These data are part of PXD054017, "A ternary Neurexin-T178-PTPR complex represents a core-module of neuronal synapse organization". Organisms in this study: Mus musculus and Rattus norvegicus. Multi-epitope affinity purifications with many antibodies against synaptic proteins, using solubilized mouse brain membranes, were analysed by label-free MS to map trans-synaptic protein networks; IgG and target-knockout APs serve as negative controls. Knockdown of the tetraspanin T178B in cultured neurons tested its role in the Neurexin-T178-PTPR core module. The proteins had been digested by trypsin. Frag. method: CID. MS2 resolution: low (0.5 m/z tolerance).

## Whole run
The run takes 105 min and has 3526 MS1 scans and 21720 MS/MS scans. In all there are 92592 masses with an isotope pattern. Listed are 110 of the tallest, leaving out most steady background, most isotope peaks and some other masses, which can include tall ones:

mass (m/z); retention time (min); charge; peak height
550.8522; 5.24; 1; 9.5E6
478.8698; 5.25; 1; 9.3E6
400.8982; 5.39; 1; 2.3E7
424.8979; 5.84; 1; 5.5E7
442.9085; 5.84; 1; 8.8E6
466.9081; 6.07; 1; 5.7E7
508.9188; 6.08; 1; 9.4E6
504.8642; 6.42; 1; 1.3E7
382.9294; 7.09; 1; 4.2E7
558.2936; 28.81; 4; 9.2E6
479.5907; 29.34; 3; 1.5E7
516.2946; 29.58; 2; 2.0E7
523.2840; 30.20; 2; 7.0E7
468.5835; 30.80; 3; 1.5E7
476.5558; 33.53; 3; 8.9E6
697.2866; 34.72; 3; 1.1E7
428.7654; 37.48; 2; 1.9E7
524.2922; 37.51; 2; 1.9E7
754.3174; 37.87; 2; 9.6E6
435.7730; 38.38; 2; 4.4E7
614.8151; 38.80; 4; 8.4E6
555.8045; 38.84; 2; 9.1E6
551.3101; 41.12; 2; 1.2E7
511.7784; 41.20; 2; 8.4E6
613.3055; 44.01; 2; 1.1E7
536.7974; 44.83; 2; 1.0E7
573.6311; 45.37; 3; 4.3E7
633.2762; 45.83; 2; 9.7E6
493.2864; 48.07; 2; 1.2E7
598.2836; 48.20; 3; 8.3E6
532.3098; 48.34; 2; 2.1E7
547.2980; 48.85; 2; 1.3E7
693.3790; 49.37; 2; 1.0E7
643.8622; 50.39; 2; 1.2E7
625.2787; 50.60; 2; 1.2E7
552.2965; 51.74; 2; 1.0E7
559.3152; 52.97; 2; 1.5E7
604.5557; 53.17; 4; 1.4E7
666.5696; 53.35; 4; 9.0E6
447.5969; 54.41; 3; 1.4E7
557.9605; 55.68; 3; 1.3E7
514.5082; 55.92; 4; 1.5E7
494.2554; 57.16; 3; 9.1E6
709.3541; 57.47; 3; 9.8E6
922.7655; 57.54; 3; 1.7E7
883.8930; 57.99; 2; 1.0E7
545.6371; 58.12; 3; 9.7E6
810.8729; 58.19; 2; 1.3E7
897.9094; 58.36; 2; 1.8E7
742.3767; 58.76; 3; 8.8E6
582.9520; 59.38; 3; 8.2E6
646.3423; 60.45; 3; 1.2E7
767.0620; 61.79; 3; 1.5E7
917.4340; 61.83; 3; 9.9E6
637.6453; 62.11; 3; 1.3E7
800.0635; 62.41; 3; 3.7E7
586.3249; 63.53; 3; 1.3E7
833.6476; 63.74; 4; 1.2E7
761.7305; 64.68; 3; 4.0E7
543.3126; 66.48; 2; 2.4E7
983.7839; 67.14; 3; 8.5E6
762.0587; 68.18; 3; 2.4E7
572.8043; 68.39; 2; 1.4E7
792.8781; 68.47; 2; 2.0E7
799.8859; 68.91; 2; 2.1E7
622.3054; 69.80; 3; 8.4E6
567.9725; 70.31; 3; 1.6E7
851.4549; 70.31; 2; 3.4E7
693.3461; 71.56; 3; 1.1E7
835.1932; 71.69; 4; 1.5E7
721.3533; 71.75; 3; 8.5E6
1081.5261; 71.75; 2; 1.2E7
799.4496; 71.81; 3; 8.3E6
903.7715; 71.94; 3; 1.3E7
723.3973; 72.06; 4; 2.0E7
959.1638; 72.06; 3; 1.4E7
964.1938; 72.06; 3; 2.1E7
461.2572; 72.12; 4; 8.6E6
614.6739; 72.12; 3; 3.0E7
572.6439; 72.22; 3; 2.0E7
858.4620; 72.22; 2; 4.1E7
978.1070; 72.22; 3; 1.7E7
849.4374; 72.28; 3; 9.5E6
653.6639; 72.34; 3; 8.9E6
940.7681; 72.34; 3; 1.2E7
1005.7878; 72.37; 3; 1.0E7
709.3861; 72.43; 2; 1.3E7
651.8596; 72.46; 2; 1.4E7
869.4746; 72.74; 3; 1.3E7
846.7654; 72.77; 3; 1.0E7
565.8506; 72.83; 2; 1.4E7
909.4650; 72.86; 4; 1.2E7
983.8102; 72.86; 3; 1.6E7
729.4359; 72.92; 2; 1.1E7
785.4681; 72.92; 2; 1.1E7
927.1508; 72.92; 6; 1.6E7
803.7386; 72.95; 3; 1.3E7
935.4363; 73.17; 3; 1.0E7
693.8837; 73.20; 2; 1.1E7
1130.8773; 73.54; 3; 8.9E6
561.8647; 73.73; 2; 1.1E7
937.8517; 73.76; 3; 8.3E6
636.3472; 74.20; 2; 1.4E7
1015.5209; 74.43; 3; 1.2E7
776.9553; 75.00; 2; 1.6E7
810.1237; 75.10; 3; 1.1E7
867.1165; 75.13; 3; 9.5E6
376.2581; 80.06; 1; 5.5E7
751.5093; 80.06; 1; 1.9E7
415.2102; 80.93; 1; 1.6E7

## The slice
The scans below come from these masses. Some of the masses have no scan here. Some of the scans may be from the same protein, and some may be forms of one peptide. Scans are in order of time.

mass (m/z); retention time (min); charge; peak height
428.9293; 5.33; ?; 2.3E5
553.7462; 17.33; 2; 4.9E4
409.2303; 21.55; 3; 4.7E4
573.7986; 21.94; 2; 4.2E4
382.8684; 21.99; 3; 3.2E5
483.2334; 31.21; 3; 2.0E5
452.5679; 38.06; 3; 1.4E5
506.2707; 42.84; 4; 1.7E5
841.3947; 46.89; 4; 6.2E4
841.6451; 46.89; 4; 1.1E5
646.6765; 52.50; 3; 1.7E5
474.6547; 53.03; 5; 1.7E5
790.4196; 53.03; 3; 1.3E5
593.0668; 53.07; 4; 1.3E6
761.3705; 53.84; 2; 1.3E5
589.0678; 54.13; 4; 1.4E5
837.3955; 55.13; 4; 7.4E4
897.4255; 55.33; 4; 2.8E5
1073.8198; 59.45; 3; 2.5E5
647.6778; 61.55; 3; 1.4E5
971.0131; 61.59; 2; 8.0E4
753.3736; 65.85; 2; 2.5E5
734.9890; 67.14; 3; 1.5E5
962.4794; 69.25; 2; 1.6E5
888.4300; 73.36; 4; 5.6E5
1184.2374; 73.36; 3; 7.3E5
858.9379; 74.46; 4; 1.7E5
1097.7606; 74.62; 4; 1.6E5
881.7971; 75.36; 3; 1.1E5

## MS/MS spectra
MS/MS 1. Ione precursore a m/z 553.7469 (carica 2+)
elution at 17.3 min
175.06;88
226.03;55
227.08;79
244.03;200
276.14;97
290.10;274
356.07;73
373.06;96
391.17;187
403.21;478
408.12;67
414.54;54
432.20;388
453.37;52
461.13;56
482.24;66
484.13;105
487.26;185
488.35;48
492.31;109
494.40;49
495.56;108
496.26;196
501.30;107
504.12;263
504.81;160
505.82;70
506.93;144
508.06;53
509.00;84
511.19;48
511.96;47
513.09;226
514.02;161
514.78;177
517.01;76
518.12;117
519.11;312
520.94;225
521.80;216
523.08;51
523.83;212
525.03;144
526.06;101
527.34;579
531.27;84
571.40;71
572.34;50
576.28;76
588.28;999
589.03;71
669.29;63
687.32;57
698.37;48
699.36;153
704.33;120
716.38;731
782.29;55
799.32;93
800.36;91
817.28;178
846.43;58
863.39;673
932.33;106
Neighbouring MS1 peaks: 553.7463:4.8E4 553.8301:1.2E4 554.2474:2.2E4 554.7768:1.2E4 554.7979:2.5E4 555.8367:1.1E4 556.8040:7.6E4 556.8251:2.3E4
Shortlist: {"DQM[Oxidation]QGQLDR": "secure"}
Protein: Pleckstrin homology domain containing, family A member 5 (Plekha5, E9Q6H8)
Peak annotations: [(175.06, "y1"), (226.03, "b2-H2O"), (227.08, "b2-NH3"), (244.03, "b2"), (290.10, "y2"), (373.06, "b3-H2O"), (391.17, "b3"), (403.21, "y3"), (432.20, "y7 2+"), (496.26, "y8 2+"), (519.11, "b4"), (531.27, "y4"), (576.28, "b5"), (588.28, "y5"), (687.32, "b6-NH3"), (698.37, "y6-H2O"), (699.36, "y6-NH3"), (704.33, "b6"), (716.38, "y6"), (799.32, "b7-H2O"), (817.28, "b7"), (846.43, "y7-NH3"), (863.39, "y7"), (932.33, "b8")]

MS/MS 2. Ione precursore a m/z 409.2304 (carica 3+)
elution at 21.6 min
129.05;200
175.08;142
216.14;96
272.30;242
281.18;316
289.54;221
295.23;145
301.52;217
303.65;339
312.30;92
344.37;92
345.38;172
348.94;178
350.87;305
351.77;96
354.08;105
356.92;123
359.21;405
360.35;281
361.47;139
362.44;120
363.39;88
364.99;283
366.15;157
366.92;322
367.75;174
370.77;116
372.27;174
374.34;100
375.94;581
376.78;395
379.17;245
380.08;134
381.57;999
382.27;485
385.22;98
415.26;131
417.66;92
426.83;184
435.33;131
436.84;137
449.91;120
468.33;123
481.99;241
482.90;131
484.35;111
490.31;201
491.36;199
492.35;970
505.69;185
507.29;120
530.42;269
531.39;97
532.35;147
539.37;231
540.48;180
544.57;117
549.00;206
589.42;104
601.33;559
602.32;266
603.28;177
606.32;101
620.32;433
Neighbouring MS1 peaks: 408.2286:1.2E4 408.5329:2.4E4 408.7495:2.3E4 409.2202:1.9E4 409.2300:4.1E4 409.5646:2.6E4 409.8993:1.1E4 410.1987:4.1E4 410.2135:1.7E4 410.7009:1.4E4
Shortlist: {"KIHQVQGYPR": "secure"}
Protein: Pleckstrin homology domain containing, family A member 5 (Plekha5, E9Q6H8)
Peak annotations: [(175.08, "y1"), (272.30, "y2"), (303.65, "b5 2+"), (366.92, "y9 3+"), (379.17, "b3"), (435.33, "y3"), (492.35, "y4"), (507.29, "b4"), (606.32, "b5"), (620.32, "y5")]

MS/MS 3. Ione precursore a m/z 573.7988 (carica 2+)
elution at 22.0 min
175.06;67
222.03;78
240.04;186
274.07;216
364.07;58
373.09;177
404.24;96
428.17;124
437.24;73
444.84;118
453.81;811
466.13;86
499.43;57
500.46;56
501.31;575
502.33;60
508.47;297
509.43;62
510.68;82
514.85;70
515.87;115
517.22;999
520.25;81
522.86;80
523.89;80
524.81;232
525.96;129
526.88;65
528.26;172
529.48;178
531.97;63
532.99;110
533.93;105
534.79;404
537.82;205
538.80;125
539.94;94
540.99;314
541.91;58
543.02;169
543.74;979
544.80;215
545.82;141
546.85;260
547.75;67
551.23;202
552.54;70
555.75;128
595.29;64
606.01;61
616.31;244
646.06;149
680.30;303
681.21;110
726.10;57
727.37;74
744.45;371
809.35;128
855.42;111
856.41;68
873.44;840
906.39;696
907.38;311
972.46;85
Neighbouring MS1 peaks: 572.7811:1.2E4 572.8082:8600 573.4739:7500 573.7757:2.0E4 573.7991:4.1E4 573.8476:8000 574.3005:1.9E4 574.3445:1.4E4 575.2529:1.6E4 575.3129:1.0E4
Shortlist: {"LC[Carbamidomethyl]EQDKVVR": "secure"}
Protein: Pleckstrin homology domain containing, family A member 5 (Plekha5, E9Q6H8)
Peak annotations: [(175.06, "y1"), (274.07, "b2 or y2"), (373.09, "y3"), (501.31, "y4"), (502.33, "y4 isotope"), (517.22, "y8 2+"), (616.31, "y5"), (646.06, "b5"), (727.37, "y6-NH3"), (744.45, "y6"), (855.42, "b7-H2O or y7-H2O"), (873.44, "y7"), (972.46, "b8")]

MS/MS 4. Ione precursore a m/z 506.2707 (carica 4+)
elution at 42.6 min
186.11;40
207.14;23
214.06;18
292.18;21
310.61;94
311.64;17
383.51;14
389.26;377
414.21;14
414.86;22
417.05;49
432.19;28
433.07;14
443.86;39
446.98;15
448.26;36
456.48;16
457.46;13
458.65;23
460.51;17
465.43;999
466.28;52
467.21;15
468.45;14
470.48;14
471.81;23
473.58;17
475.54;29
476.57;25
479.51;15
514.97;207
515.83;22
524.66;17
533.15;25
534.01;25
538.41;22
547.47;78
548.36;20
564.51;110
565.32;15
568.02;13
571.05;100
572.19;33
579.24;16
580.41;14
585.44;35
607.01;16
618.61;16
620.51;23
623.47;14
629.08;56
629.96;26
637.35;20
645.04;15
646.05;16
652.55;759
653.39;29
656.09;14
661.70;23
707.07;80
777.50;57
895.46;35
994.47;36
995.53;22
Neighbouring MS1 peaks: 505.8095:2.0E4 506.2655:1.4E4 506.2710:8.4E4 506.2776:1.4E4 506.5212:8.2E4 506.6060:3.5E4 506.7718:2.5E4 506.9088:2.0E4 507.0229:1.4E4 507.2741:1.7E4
Shortlist: {"YKSEEEEVVPPRPPLPR": "secure"}
Protein: Pleckstrin homology domain containing, family A member 5 (Plekha5, E9Q6H8)
Peak annotations: [(292.18, "b2"), (448.26, "b7 2+"), (465.43, "y8 2+"), (514.97, "y9 2+"), (547.47, "b9 2+"), (564.51, "y10 2+"), (629.08, "y11 2+"), (637.35, "b5"), (895.46, "b7"), (994.47, "b8"), (995.53, "b8 isotope")]

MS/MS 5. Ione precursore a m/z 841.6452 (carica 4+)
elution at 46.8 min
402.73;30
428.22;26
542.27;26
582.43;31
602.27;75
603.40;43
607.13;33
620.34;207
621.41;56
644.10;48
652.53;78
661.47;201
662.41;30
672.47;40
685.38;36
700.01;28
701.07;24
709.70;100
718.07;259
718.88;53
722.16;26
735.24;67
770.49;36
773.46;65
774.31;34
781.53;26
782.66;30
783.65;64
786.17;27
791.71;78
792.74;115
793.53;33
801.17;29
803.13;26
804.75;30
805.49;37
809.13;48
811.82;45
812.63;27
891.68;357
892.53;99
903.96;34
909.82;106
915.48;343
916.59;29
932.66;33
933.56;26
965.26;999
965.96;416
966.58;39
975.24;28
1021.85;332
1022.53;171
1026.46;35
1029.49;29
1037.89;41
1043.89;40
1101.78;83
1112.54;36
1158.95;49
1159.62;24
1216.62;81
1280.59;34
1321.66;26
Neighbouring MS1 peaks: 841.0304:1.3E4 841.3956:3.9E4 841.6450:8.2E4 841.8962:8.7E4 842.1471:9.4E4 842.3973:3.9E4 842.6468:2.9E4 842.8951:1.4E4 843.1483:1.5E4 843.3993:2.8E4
Shortlist: {"HPVTGQPSQDNC[Carbamidomethyl]IFVVN[Deamidated]DQTVATM[Oxidation]TSEDKK": "uncertain", "HPVTGQPSQDNC[Carbamidomethyl]IFVVNDQTVATM[Oxidation]TSEDKK as its M+1 isotope": "outside chance"}
The 1 Da shift has two readings: isotope or deamidation.
Protein: Pleckstrin homology domain containing, family A member 5 (Plekha5, E9Q6H8), if the peptide is right
Peak annotations for the first candidate: [(602.27, "b6-H2O"), (620.34, "b6"), (621.41, "b6 isotope"), (661.47, "b12 2+"), (718.07, "b13 2+"), (792.74, "y14 2+"), (891.68, "y16 2+"), (909.82, "y24-H2O 3+ or y24-NH3 3+"), (915.48, "y24 3+ or b9-NH3"), (932.66, "b9"), (965.26, "y17 2+"), (1021.85, "y18 2+"), (1026.46, "y9"), (1029.49, "b10-H2O"), (1101.78, "y19 2+"), (1216.62, "y21 2+"), (1280.59, "y22 2+"), (1321.66, "b12")]

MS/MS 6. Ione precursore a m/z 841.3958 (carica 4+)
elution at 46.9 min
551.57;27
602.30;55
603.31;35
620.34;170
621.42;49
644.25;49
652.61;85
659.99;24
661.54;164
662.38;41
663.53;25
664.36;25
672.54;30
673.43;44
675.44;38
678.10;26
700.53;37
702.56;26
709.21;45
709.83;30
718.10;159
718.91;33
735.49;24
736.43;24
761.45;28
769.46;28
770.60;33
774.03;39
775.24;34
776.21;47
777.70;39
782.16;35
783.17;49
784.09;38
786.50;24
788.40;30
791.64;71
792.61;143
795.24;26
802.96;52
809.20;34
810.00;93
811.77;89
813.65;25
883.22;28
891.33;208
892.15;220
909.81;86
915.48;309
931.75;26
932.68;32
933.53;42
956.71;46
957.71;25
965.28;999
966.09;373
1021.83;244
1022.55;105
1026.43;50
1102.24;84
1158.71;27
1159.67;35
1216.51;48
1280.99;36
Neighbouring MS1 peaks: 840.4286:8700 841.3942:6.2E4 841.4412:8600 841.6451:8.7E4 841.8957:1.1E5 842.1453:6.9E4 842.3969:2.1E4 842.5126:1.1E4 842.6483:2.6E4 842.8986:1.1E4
Shortlist: {"HPVTGQPSQDNC[Carbamidomethyl]IFVVNDQTVATM[Oxidation]TSEDKK": "probable"}
Protein: Pleckstrin homology domain containing, family A member 5 (Plekha5, E9Q6H8)
Peak annotations: [(602.30, "b6-H2O"), (620.34, "b6"), (621.42, "b6 isotope"), (661.54, "b12 2+"), (718.10, "b13 2+"), (792.61, "y14 2+"), (891.33, "y16 2+"), (915.48, "y24 3+ or b9-NH3"), (965.28, "y17 2+"), (1021.83, "y18 2+"), (1026.43, "y9"), (1158.71, "y20 2+")]

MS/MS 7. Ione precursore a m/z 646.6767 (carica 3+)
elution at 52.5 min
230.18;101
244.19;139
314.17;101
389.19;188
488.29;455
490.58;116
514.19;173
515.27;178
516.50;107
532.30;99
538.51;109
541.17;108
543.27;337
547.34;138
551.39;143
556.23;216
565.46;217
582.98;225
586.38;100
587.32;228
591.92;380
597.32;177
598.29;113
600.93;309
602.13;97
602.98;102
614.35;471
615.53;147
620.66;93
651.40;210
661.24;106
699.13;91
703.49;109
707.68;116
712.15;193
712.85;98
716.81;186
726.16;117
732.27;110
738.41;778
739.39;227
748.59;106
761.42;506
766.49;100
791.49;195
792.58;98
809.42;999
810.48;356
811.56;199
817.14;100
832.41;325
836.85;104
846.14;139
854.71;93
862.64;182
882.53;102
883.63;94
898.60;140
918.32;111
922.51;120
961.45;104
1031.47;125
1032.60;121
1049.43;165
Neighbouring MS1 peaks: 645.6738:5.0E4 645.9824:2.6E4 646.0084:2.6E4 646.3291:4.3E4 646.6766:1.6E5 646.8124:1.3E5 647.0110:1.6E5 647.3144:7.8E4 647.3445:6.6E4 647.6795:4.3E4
Shortlist: {"TKSPTPESSTIASYVTLR": "secure"}
Protein: Pleckstrin homology domain containing, family A member 5 (Plekha5, E9Q6H8)
Peak annotations: [(230.18, "b2"), (389.19, "y3"), (488.29, "y4"), (515.27, "b5"), (556.23, "b11-H2O 2+ or y10 2+"), (565.46, "b11 2+"), (591.92, "b12-H2O 2+"), (600.93, "b12 2+"), (651.40, "y5"), (712.85, "y13 2+"), (738.41, "y6"), (739.39, "y6 isotope"), (766.49, "b15-H2O 2+"), (809.42, "y7"), (810.48, "y7 isotope"), (882.53, "b17 2+"), (922.51, "y8")]

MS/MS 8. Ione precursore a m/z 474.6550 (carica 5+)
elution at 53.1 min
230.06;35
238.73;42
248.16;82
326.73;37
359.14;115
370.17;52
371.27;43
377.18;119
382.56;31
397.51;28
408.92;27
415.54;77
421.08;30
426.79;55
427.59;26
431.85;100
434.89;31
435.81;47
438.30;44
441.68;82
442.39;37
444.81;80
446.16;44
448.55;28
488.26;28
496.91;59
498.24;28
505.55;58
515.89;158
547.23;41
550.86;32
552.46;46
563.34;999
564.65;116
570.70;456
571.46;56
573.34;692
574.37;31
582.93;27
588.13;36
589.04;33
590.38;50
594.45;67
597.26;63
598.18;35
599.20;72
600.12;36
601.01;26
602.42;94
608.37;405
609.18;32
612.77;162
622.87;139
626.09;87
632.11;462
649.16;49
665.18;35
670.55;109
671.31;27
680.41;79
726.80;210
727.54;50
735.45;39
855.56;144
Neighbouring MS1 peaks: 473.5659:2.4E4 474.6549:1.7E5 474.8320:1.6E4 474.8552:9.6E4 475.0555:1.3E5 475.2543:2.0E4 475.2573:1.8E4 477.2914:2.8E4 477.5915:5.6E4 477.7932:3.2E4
Shortlist: {"M[Oxidation]RGHQLLSADVDIKELAVETK": "secure"}
Protein: Vesicle-fusing ATPase (Nsf, P46460)
Peak annotations: [(248.16, "y2"), (359.14, "y3-H2O"), (377.18, "y3"), (498.24, "b4"), (515.89, "y9 2+"), (547.23, "y5"), (563.34, "b10 2+"), (570.70, "b15 3+"), (573.34, "y10 2+"), (608.37, "b16 3+ or b5-H2O"), (612.77, "b11 2+"), (622.87, "y11 2+"), (626.09, "b5 or b17-H2O 3+"), (632.11, "b17 3+"), (670.55, "b12 2+ or y18 3+"), (680.41, "y12 2+"), (726.80, "b13 2+"), (855.56, "b15 2+")]

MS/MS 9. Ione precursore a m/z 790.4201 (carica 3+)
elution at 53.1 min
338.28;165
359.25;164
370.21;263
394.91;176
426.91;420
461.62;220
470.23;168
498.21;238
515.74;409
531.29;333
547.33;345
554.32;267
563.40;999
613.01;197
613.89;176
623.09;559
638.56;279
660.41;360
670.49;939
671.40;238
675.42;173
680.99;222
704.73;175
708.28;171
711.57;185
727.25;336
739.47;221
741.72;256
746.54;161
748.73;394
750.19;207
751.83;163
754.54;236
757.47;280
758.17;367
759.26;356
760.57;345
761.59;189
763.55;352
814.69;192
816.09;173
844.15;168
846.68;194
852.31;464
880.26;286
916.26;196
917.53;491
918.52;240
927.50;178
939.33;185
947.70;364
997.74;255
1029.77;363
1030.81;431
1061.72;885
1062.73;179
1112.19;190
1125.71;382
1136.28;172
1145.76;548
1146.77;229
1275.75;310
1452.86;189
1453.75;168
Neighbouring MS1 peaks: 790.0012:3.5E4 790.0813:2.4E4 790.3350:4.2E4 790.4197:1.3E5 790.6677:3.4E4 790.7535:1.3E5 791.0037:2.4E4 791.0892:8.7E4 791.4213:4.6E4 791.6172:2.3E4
Same neutral mass as scan 8, at another charge and at about the same time. Shared peaks include scan 8's b4, b10 2+, b11 2+, b13 2+, y5 and y11 2+.
Shortlist: {"M[Oxidation]RGHQLLSADVDIKELAVETK": "secure"}
Protein: Vesicle-fusing ATPase (Nsf, P46460)
Peak annotations: [(359.25, "y3-H2O"), (426.91, "b7 2+"), (470.23, "b8 2+ or a4"), (498.21, "b4"), (547.33, "y5"), (554.32, "b10-H2O 2+"), (563.40, "b10 2+"), (613.01, "b11 2+"), (623.09, "y11 2+"), (660.41, "y6"), (670.49, "b12 2+"), (708.28, "b19 3+"), (727.25, "b13 2+"), (739.47, "b6"), (741.72, "y20 3+ or b20 3+"), (816.09, "y15 2+"), (846.68, "b15-H2O 2+"), (852.31, "b7"), (917.53, "y8"), (918.52, "y8 isotope"), (939.33, "b8 or b17-NH3 2+"), (947.70, "b17 2+"), (1030.81, "y9"), (1061.72, "b19 2+"), (1125.71, "b10"), (1145.76, "y10"), (1146.77, "y10 isotope"), (1452.86, "b13"), (1453.75, "b13 isotope")]

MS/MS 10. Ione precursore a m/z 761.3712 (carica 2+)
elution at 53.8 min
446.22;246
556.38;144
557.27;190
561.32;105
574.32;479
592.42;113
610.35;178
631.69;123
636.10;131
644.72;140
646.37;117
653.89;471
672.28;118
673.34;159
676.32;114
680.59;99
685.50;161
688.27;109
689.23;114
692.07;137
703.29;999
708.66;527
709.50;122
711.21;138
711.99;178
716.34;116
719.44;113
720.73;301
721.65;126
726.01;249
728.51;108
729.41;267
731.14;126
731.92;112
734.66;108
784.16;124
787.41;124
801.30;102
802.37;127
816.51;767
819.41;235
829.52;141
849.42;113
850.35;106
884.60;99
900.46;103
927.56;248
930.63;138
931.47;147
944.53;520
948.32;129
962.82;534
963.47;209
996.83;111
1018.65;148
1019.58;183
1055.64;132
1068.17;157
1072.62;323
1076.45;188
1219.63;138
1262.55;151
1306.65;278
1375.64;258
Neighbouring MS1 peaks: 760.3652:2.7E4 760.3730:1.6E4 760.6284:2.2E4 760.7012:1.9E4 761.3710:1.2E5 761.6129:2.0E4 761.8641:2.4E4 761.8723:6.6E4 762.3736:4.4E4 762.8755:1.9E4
Shortlist: {"TNSM[Oxidation]QQLEQWIK": "secure"}
Protein: Pleckstrin homology domain containing, family A member 5 (Plekha5, E9Q6H8)
Peak annotations: [(446.22, "y3"), (556.38, "y4-H2O"), (557.27, "y4-NH3"), (574.32, "y4"), (610.35, "y9 2+"), (653.89, "y10 2+"), (688.27, "b6-H2O"), (689.23, "b6-NH3"), (703.29, "y5"), (801.30, "b7-H2O"), (802.37, "b7-NH3"), (816.51, "y6"), (819.41, "b7"), (931.47, "b8-NH3"), (944.53, "y7"), (948.32, "b8"), (1072.62, "y8"), (1076.45, "b9"), (1219.63, "y9"), (1262.55, "b10"), (1306.65, "y10"), (1375.64, "b11")]

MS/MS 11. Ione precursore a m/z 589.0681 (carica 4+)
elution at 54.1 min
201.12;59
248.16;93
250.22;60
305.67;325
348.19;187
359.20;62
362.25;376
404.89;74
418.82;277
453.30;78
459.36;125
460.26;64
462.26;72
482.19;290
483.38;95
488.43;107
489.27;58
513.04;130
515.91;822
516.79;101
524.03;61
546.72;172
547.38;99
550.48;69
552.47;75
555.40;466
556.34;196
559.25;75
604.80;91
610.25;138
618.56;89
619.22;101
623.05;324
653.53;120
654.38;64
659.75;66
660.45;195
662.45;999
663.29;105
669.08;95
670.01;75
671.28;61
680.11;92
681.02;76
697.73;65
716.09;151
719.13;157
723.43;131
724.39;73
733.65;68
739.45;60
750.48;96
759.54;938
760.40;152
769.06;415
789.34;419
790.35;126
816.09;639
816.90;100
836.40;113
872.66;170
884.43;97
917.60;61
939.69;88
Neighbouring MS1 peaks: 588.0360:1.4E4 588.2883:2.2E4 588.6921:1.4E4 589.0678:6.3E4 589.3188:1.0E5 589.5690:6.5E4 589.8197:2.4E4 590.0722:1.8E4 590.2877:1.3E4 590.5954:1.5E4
Against scan 9, the neutral mass is about 16.00 Da lighter. The peaks in common include scan 9's y5, y6, y8, y11 2+ and y15 2+. Shifted by that mass, divided by the ion's charge: scan 9's b4 to 482.19, b6 to 723.43, b7 to 836.40, b7 2+ to 418.82, b10 2+ to 555.40.
Shortlist: {"MRGHQLLSADVDIKELAVETK": "secure"}
Protein: Vesicle-fusing ATPase (Nsf, P46460)
Peak annotations: [(248.16, "y2"), (305.67, "b5 2+"), (359.20, "y3-H2O"), (362.25, "b6 2+"), (418.82, "b7 2+"), (459.36, "y8 2+ or y4-NH3"), (462.26, "b8 2+"), (482.19, "b4"), (483.38, "b4 isotope"), (515.91, "y9 2+"), (547.38, "y5"), (555.40, "b10 2+"), (604.80, "b11 2+"), (610.25, "b5"), (623.05, "y11 2+"), (653.53, "b12-H2O 2+"), (660.45, "y6"), (662.45, "b12 2+"), (716.09, "y13 2+"), (719.13, "b13 2+"), (723.43, "b6"), (724.39, "b6 isotope"), (750.48, "y14-H2O 2+"), (759.54, "y14 2+"), (789.34, "y7"), (790.35, "y7 isotope"), (816.09, "y15 2+"), (836.40, "b7"), (872.66, "y16 2+"), (917.60, "y8"), (939.69, "b17 2+")]

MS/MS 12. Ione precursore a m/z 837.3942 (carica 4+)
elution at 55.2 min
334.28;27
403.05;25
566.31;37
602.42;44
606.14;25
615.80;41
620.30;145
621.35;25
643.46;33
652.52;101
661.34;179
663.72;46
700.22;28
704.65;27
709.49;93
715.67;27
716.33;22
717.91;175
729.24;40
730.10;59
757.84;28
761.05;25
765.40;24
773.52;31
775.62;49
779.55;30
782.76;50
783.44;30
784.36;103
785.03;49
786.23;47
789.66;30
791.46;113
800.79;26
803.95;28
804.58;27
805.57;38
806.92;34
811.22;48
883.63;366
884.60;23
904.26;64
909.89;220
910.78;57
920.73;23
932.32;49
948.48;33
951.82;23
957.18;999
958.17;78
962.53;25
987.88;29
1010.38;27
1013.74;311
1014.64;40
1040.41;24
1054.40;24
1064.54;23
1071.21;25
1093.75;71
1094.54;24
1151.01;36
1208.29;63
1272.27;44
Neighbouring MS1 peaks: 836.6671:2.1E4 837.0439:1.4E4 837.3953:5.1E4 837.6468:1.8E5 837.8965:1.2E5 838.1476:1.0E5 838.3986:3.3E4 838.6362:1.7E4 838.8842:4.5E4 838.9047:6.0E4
Against scan 6, this peptide measures about 16.01 Da lighter. The peaks in common include scan 6's b6, b12 2+ and b13 2+. Moved by the same mass, divided by the ion's charge: that scan's y9 to 1010.38, y14 2+ to 784.36, y16 2+ to 883.63, y17 2+ to 957.18, y18 2+ to 1013.74.
Shortlist: {"HPVTGQPSQDNC[Carbamidomethyl]IFVVNDQTVATMTSEDKK": "probable"}
Protein: Pleckstrin homology domain containing, family A member 5 (Plekha5, E9Q6H8)
Peak annotations: [(334.28, "b3"), (620.30, "b6"), (621.35, "b6 isotope"), (652.52, "b12-H2O 2+"), (661.34, "b12 2+"), (717.91, "b13 2+"), (784.36, "y14 2+"), (791.46, "b14 2+"), (804.58, "b8"), (883.63, "y16 2+"), (909.89, "y24 3+"), (932.32, "b9"), (957.18, "y17 2+"), (1010.38, "y9"), (1013.74, "y18 2+"), (1093.75, "y19 2+"), (1208.29, "y21 2+"), (1272.27, "y22 2+")]

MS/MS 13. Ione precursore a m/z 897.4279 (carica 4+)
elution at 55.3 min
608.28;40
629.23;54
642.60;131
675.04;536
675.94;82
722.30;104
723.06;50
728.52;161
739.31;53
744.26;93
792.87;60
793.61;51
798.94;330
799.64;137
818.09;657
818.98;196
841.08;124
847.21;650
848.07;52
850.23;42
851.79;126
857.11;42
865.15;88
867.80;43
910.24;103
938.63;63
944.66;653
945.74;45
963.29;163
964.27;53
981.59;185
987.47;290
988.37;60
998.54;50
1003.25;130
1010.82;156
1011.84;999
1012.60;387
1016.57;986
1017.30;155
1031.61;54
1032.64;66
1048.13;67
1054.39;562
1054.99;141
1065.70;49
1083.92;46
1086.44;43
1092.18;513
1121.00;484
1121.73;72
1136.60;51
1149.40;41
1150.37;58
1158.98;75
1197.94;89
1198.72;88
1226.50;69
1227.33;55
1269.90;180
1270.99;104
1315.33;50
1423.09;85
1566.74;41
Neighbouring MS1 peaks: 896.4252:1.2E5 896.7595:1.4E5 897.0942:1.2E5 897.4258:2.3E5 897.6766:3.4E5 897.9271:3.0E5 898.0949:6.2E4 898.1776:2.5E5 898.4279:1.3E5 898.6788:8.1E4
Shortlist: {"LNSLLSEYESGPDC[Carbamidomethyl]PPQNVHYRPINVNSSDGK": "secure"}
Protein: Pleckstrin homology domain containing, family A member 5 (Plekha5, E9Q6H8)
Peak annotations: [(642.60, "y17 3+"), (675.04, "y18 3+"), (739.31, "b7-H2O"), (744.26, "y13 2+"), (793.61, "y14 2+"), (798.94, "y21 3+"), (818.09, "y22 3+"), (847.21, "y23 3+ or b22-H2O 3+"), (944.66, "b17 2+"), (963.29, "y17 2+"), (987.47, "y26 3+"), (1011.84, "y18 2+"), (1016.57, "y27 3+"), (1031.61, "b9-H2O"), (1121.00, "y30 3+"), (1136.60, "b10"), (1197.94, "y21 2+"), (1269.90, "y23 2+")]

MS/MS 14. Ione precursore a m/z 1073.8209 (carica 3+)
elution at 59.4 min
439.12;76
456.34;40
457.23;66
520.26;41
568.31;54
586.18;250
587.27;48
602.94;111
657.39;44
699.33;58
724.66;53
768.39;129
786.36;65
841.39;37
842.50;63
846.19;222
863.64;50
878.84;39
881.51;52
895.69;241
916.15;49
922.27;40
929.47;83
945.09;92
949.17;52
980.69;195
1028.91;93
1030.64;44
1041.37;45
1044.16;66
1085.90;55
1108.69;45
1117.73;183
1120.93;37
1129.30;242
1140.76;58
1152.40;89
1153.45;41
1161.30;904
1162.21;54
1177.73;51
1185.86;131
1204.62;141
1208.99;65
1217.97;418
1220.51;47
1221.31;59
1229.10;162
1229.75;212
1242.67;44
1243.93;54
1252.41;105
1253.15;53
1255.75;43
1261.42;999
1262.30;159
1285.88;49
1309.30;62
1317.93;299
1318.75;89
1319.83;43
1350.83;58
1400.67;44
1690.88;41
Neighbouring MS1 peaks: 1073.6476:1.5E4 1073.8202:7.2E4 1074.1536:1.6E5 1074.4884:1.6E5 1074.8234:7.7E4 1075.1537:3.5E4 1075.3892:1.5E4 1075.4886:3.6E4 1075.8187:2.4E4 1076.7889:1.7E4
Shortlist: {"C[Pyro-carbamidomethyl]PTDELSLSNC[Carbamidomethyl]AVVNEKDFQSGQHVM[Oxidation]VR": "favoured"}
Protein: Vesicle-fusing ATPase (Nsf, P46460), if the peptide is right
Peak annotations: [(439.12, "b4-H2O"), (457.23, "b4"), (520.26, "y4"), (568.31, "b5-H2O"), (586.18, "b5"), (587.27, "b5 isotope"), (602.94, "y10 2+"), (657.39, "y5"), (699.33, "b6"), (768.39, "b7-H2O or y6-NH3"), (786.36, "b7"), (842.50, "y7"), (846.19, "y14 2+"), (881.51, "b8-H2O"), (895.69, "y15 2+"), (929.47, "y8"), (945.09, "y16 2+"), (980.69, "y17 2+"), (1117.73, "y19 2+"), (1152.40, "y20-H2O 2+ or y20-NH3 2+"), (1161.30, "y20 2+"), (1204.62, "y10"), (1217.97, "b22 2+ or y21 2+"), (1252.41, "y22-H2O 2+ or y22-NH3 2+"), (1261.42, "y22 2+"), (1317.93, "y23 2+"), (1350.83, "b24 2+"), (1690.88, "y14")]

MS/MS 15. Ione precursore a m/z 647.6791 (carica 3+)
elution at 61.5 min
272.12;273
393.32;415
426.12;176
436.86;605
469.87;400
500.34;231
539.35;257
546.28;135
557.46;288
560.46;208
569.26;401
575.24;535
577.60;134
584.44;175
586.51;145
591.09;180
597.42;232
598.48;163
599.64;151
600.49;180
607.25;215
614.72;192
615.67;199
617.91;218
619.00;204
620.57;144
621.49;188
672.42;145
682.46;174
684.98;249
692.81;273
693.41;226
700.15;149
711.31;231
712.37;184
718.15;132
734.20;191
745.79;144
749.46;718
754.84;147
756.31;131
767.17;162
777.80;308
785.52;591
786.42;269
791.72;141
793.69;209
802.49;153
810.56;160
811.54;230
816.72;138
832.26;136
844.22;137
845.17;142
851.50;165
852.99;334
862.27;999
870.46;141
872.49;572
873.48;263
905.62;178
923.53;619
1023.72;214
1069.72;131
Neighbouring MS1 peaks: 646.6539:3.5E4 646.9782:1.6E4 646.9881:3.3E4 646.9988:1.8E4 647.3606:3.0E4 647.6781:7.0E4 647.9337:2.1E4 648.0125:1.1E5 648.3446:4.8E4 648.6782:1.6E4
Shortlist: {"SMPAGLTLQAVSPQSLQGR": "probable"}
Protein: Pleckstrin homology domain containing, family A member 5 (Plekha5, E9Q6H8)
Peak annotations: [(393.32, "y7 2+"), (436.86, "y8 2+"), (539.35, "b6-H2O"), (557.46, "b6"), (560.46, "y5"), (692.81, "y13 2+"), (749.46, "y14 2+"), (777.80, "y15 2+"), (785.52, "y7"), (786.42, "y7 isotope"), (791.72, "b16 2+"), (862.27, "y17 2+"), (872.49, "y8"), (873.48, "y8 isotope"), (1069.72, "b11")]

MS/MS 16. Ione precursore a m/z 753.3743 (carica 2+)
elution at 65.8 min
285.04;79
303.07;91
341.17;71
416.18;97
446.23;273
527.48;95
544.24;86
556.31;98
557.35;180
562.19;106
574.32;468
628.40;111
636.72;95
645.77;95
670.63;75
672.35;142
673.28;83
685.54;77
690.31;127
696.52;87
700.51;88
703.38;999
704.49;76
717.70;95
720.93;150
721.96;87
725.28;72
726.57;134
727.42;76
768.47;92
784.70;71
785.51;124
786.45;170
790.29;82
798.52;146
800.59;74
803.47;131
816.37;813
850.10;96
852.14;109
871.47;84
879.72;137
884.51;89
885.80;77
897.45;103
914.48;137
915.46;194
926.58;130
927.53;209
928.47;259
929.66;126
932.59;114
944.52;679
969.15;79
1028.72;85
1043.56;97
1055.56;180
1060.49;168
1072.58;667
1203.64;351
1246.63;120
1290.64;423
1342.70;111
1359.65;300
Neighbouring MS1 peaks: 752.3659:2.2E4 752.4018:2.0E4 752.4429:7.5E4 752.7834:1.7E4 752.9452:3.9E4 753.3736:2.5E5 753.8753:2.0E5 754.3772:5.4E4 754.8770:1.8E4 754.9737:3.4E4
Against scan 10, this peptide measures about 15.99 Da lighter. Shared peaks include that scan's y3, y4, y5, y6, y7 and y8. Moved by the same mass: that scan's b7 to 803.47, b9 to 1060.49, b10 to 1246.63, b11 to 1359.65, y9 to 1203.64.
Shortlist: {"TNSMQQLEQWIK": "secure"}
Protein: Pleckstrin homology domain containing, family A member 5 (Plekha5, E9Q6H8)
Peak annotations: [(285.04, "b3-H2O"), (303.07, "b3"), (416.18, "b4-H2O"), (446.23, "y3"), (544.24, "b5-H2O"), (556.31, "y4-H2O"), (557.35, "y4-NH3"), (562.19, "b5"), (574.32, "y4"), (645.77, "y10 2+"), (672.35, "b6-H2O"), (690.31, "b6"), (703.38, "y5"), (704.49, "y5 isotope"), (803.47, "b7"), (816.37, "y6"), (914.48, "b8-H2O"), (915.46, "b8-NH3"), (927.53, "y7-NH3"), (944.52, "y7"), (1055.56, "y8-NH3"), (1060.49, "b9"), (1072.58, "y8"), (1203.64, "y9"), (1246.63, "b10"), (1290.64, "y10"), (1342.70, "b11-NH3"), (1359.65, "b11")]

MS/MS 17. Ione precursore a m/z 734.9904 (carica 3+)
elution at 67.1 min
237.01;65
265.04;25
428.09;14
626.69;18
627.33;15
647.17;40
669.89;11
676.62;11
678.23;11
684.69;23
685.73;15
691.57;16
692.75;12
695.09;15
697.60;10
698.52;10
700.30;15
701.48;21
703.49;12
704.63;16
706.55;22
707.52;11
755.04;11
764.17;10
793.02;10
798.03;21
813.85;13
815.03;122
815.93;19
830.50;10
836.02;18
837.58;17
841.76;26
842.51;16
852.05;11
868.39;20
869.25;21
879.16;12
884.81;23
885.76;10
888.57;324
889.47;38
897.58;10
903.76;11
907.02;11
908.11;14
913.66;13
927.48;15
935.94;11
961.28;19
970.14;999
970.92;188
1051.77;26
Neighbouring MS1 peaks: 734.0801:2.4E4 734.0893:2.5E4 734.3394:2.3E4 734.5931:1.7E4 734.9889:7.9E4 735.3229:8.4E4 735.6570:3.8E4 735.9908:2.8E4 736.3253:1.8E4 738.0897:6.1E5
Shortlist: {"TYYFC[Carbamidomethyl]TDTGKEMELWMK": "secure"}
Protein: Pleckstrin homology domain containing, family A member 5 (Plekha5, E9Q6H8)
Peak annotations: [(237.01, "a2"), (265.04, "b2"), (647.17, "y15 3+"), (684.69, "y11 2+"), (701.48, "y16 3+"), (706.55, "y5"), (707.52, "y5 isotope"), (815.03, "y13 2+"), (888.57, "y14 2+"), (970.14, "y15 2+"), (1051.77, "y16 2+")]

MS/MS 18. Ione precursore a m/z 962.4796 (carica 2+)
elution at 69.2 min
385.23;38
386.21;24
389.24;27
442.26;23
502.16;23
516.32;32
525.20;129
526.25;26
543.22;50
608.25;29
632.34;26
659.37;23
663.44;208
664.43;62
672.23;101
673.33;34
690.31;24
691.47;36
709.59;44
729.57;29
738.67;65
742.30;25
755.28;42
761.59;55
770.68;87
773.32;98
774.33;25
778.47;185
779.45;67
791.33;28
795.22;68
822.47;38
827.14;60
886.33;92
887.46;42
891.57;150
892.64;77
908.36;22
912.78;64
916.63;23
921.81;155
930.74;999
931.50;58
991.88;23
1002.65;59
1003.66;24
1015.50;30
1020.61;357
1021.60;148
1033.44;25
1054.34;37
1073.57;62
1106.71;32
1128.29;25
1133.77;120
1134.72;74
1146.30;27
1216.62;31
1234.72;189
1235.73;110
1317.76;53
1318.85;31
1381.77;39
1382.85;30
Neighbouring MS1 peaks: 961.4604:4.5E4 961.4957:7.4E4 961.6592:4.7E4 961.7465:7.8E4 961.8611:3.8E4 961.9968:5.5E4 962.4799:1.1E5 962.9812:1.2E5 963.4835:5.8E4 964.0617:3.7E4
Shortlist: {"[Gln->pyro-Glu]-QC[Carbamidomethyl]IGTM[Oxidation]TIEIDFLQKK": "secure"}
Protein: Vesicle-fusing ATPase (Nsf, P46460)
Peak annotations: [(442.26, "b4"), (516.32, "y4"), (525.20, "b5-H2O"), (543.22, "b5"), (663.44, "y5"), (664.43, "y5 isotope"), (672.23, "b6-H2O"), (690.31, "b6"), (691.47, "y11 2+"), (770.68, "y13 2+"), (773.32, "b7-H2O"), (778.47, "y6"), (779.45, "y6 isotope"), (791.33, "b7"), (886.33, "b8-H2O"), (891.57, "y7"), (892.64, "y7 isotope"), (1002.65, "y8-H2O"), (1015.50, "b9-H2O"), (1020.61, "y8"), (1021.60, "y8 isotope"), (1033.44, "b9"), (1133.77, "y9"), (1134.72, "y9 isotope"), (1234.72, "y10"), (1235.73, "y10 isotope"), (1381.77, "y11"), (1382.85, "y11 isotope")]

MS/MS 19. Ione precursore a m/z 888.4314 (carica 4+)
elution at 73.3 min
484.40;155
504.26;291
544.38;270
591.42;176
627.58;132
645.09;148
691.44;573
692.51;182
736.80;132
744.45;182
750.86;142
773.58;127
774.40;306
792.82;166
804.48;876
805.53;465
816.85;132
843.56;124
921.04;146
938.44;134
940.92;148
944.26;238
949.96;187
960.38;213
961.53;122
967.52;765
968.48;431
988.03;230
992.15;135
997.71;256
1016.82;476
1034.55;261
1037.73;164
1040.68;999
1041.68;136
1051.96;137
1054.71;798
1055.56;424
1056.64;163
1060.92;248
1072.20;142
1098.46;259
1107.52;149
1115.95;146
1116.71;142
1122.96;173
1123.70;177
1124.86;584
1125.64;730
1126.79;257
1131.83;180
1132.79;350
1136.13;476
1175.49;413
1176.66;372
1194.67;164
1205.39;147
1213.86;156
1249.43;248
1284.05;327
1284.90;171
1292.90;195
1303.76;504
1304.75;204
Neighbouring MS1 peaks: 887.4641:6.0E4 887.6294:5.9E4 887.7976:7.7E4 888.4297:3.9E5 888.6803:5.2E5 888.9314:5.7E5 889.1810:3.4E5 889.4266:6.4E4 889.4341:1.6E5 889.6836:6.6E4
Shortlist: {"GDFLASLENDIKPAFGTNQEDYASYIM[Oxidation]NGIIK": "probable"}
Protein: Vesicle-fusing ATPase (Nsf, P46460)
Peak annotations: [(484.40, "y8 2+"), (504.26, "b5"), (544.38, "y5"), (591.42, "b6"), (645.09, "y11 2+"), (691.44, "y6"), (692.51, "y6 isotope"), (804.48, "y7"), (805.53, "y7 isotope"), (938.44, "y16 2+"), (967.52, "y8"), (968.48, "y8 isotope"), (1016.82, "y27 3+"), (1040.68, "y18 2+"), (1054.71, "y9"), (1055.56, "y9 isotope"), (1124.86, "y20 2+"), (1125.64, "y10"), (1126.79, "y10 isotope"), (1175.49, "b11"), (1176.66, "b11 isotope"), (1213.86, "b22 2+"), (1249.43, "b23 2+"), (1292.90, "b24 2+"), (1303.76, "b12"), (1304.75, "b12 isotope")]

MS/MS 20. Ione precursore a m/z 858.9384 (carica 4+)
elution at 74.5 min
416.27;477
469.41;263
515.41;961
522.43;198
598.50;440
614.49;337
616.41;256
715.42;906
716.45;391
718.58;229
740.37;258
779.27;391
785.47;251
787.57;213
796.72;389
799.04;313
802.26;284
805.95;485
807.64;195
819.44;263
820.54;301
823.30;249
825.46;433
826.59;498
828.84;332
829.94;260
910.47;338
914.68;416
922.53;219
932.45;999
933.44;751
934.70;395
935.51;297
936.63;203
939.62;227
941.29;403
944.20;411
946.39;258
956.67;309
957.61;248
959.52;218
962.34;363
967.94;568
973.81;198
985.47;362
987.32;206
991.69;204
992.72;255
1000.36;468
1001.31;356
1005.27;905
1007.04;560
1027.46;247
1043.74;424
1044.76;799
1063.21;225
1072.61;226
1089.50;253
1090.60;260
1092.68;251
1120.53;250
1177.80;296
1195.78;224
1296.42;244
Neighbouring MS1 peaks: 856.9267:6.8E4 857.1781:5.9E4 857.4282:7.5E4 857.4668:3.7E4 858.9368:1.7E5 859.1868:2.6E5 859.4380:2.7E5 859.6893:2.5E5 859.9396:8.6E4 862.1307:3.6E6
Shortlist: {"YTLEQALLSASQEIEM[Oxidation]NADNPAAIQTVVLQR": "probable"}
Protein: Pleckstrin homology domain containing, family A member 5 (Plekha5, E9Q6H8)
Peak annotations: [(416.27, "y3"), (515.41, "y4"), (598.50, "y11 2+"), (614.49, "y5"), (715.42, "y6"), (716.45, "y6 isotope"), (819.44, "b7"), (932.45, "b8"), (933.44, "b8 isotope"), (939.62, "y8-NH3"), (956.67, "y8"), (1000.36, "y18 2+"), (1005.27, "b18 2+"), (1027.46, "y9"), (1072.61, "b10-H2O"), (1090.60, "b10"), (1177.80, "b11 or y11-H2O"), (1195.78, "y11")]

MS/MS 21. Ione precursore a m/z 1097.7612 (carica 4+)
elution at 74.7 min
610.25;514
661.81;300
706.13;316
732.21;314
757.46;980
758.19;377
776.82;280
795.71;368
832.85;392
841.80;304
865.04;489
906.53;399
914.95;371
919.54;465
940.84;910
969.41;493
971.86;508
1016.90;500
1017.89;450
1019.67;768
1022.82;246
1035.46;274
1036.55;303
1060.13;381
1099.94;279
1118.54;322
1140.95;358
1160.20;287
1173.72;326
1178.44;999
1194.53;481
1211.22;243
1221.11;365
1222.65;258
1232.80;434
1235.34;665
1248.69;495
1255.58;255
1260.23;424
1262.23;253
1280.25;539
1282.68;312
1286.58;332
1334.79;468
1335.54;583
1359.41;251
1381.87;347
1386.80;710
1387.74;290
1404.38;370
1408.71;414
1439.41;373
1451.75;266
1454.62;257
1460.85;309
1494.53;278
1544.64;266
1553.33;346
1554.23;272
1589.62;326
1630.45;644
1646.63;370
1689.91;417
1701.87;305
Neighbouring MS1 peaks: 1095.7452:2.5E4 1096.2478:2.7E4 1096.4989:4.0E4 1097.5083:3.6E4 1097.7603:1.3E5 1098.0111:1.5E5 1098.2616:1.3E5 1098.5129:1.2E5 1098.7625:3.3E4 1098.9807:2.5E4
Shortlist: {"NIDSNPYDTDKM[Oxidation]AAEFIQQFNNQAFSVGQQLVFSFNDK as its M+1 isotope": "probable"}
Protein: Vesicle-fusing ATPase (Nsf, P46460)
Peak annotations: [(610.25, "y5"), (757.46, "y6"), (776.82, "b14 2+"), (914.95, "b16 2+"), (919.54, "b8"), (969.41, "y8"), (1035.46, "b18 2+"), (1099.94, "b19 2+"), (1280.25, "y22 2+"), (1282.68, "y11"), (1381.87, "y12"), (1386.80, "b24 2+"), (1544.64, "b27-H2O 2+ or b27-NH3 2+"), (1553.33, "b27 2+")]

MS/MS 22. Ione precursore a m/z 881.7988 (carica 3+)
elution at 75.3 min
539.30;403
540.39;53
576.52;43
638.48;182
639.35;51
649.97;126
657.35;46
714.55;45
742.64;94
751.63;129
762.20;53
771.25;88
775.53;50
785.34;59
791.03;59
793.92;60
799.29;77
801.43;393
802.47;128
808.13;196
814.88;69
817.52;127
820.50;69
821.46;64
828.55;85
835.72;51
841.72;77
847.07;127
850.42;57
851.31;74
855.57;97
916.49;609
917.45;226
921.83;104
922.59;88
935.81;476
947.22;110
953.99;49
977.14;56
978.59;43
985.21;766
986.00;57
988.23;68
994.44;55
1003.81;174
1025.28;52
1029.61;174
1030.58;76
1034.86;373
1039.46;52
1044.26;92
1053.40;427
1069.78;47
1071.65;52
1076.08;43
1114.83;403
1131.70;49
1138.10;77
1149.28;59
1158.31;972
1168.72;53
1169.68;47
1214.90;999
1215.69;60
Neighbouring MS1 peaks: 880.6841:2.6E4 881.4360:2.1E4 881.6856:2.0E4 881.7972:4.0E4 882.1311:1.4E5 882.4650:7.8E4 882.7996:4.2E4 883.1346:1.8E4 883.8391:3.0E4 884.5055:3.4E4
Shortlist: {"SQLSC[Carbamidomethyl]VVVDDIERLLDYVPIGPR": "secure"}
Protein: Vesicle-fusing ATPase (Nsf, P46460)
Peak annotations: [(539.30, "y5"), (540.39, "y5 isotope"), (638.48, "y6"), (639.35, "y6 isotope"), (649.97, "y11 2+"), (714.55, "y12 2+"), (751.63, "b13 2+"), (771.25, "y13 2+"), (801.43, "y7"), (802.47, "y7 isotope"), (808.13, "b14 2+"), (828.55, "y14 2+"), (855.57, "b15-H2O 2+ or b8-H2O"), (916.49, "y8"), (917.45, "y8 isotope"), (921.83, "b16 2+"), (935.81, "y16 2+"), (985.21, "y17 2+"), (1003.81, "b17 2+"), (1029.61, "y9"), (1030.58, "y9 isotope"), (1034.86, "y18 2+"), (1044.26, "b18-H2O 2+"), (1053.40, "b18 2+"), (1114.83, "y19 2+"), (1158.31, "y20 2+ or b20 2+"), (1214.90, "y21 2+")]

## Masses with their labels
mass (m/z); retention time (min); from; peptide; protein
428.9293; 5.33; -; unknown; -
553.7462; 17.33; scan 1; DQM[Oxidation]QGQLDR; Plekha5
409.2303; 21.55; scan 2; KIHQVQGYPR; Plekha5
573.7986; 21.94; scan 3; LC[Carbamidomethyl]EQDKVVR; Plekha5
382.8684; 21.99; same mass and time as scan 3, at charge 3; LC[Carbamidomethyl]EQDKVVR; Plekha5
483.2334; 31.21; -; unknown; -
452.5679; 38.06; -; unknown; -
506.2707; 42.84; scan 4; YKSEEEEVVPPRPPLPR; Plekha5
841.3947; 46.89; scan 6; HPVTGQPSQDNC[Carbamidomethyl]IFVVNDQTVATM[Oxidation]TSEDKK; Plekha5
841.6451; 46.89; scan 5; HPVTGQPSQDNC[Carbamidomethyl]IFVVN[Deamidated]DQTVATM[Oxidation]TSEDKK (uncertain); Plekha5, if the peptide is right
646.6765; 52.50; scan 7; TKSPTPESSTIASYVTLR; Plekha5
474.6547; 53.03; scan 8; M[Oxidation]RGHQLLSADVDIKELAVETK; Nsf
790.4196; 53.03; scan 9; M[Oxidation]RGHQLLSADVDIKELAVETK; Nsf
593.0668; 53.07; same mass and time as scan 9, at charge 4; M[Oxidation]RGHQLLSADVDIKELAVETK; Nsf
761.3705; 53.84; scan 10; TNSM[Oxidation]QQLEQWIK; Plekha5
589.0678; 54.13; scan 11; MRGHQLLSADVDIKELAVETK; Nsf
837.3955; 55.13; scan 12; HPVTGQPSQDNC[Carbamidomethyl]IFVVNDQTVATMTSEDKK; Plekha5
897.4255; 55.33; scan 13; LNSLLSEYESGPDC[Carbamidomethyl]PPQNVHYRPINVNSSDGK; Plekha5
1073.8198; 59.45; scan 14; C[Pyro-carbamidomethyl]PTDELSLSNC[Carbamidomethyl]AVVNEKDFQSGQHVM[Oxidation]VR (uncertain); Nsf, if the peptide is right
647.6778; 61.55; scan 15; SMPAGLTLQAVSPQSLQGR; Plekha5
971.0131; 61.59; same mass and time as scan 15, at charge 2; SMPAGLTLQAVSPQSLQGR; Plekha5
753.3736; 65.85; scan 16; TNSMQQLEQWIK; Plekha5
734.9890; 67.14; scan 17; TYYFC[Carbamidomethyl]TDTGKEMELWMK; Plekha5
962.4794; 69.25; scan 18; [Gln->pyro-Glu]-QC[Carbamidomethyl]IGTM[Oxidation]TIEIDFLQKK; Nsf
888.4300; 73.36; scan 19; GDFLASLENDIKPAFGTNQEDYASYIM[Oxidation]NGIIK; Nsf
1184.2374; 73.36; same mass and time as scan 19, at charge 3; GDFLASLENDIKPAFGTNQEDYASYIM[Oxidation]NGIIK; Nsf
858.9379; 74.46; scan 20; YTLEQALLSASQEIEM[Oxidation]NADNPAAIQTVVLQR; Plekha5
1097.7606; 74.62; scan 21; NIDSNPYDTDKM[Oxidation]AAEFIQQFNNQAFSVGQQLVFSFNDK as its M+1 isotope; Nsf
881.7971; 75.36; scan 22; SQLSC[Carbamidomethyl]VVVDDIERLLDYVPIGPR; Nsf

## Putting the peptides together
- Scans 1, 2, 3, 4, 6, 7, 10, 12, 13, 15, 16, 17 and 20: 11 peptides of Pleckstrin homology domain containing, family A member 5 (Plekha5, E9Q6H8). These scans cover residues 87-116, 246-262, 353-384, 415-426, 602-620, 745-753, 767-797, 837-845, 900-916, 952-961 and 1018-1035 of its 1269 residues. Scan 5 may belong here too.
- Scans 8, 9, 11, 18, 19, 21 and 22: 5 peptides of Vesicle-fusing ATPase (Nsf, P46460). These scans cover residues 90-143, 414-434, 478-509 and 595-617 of its 744 residues. Scan 14 may belong here too.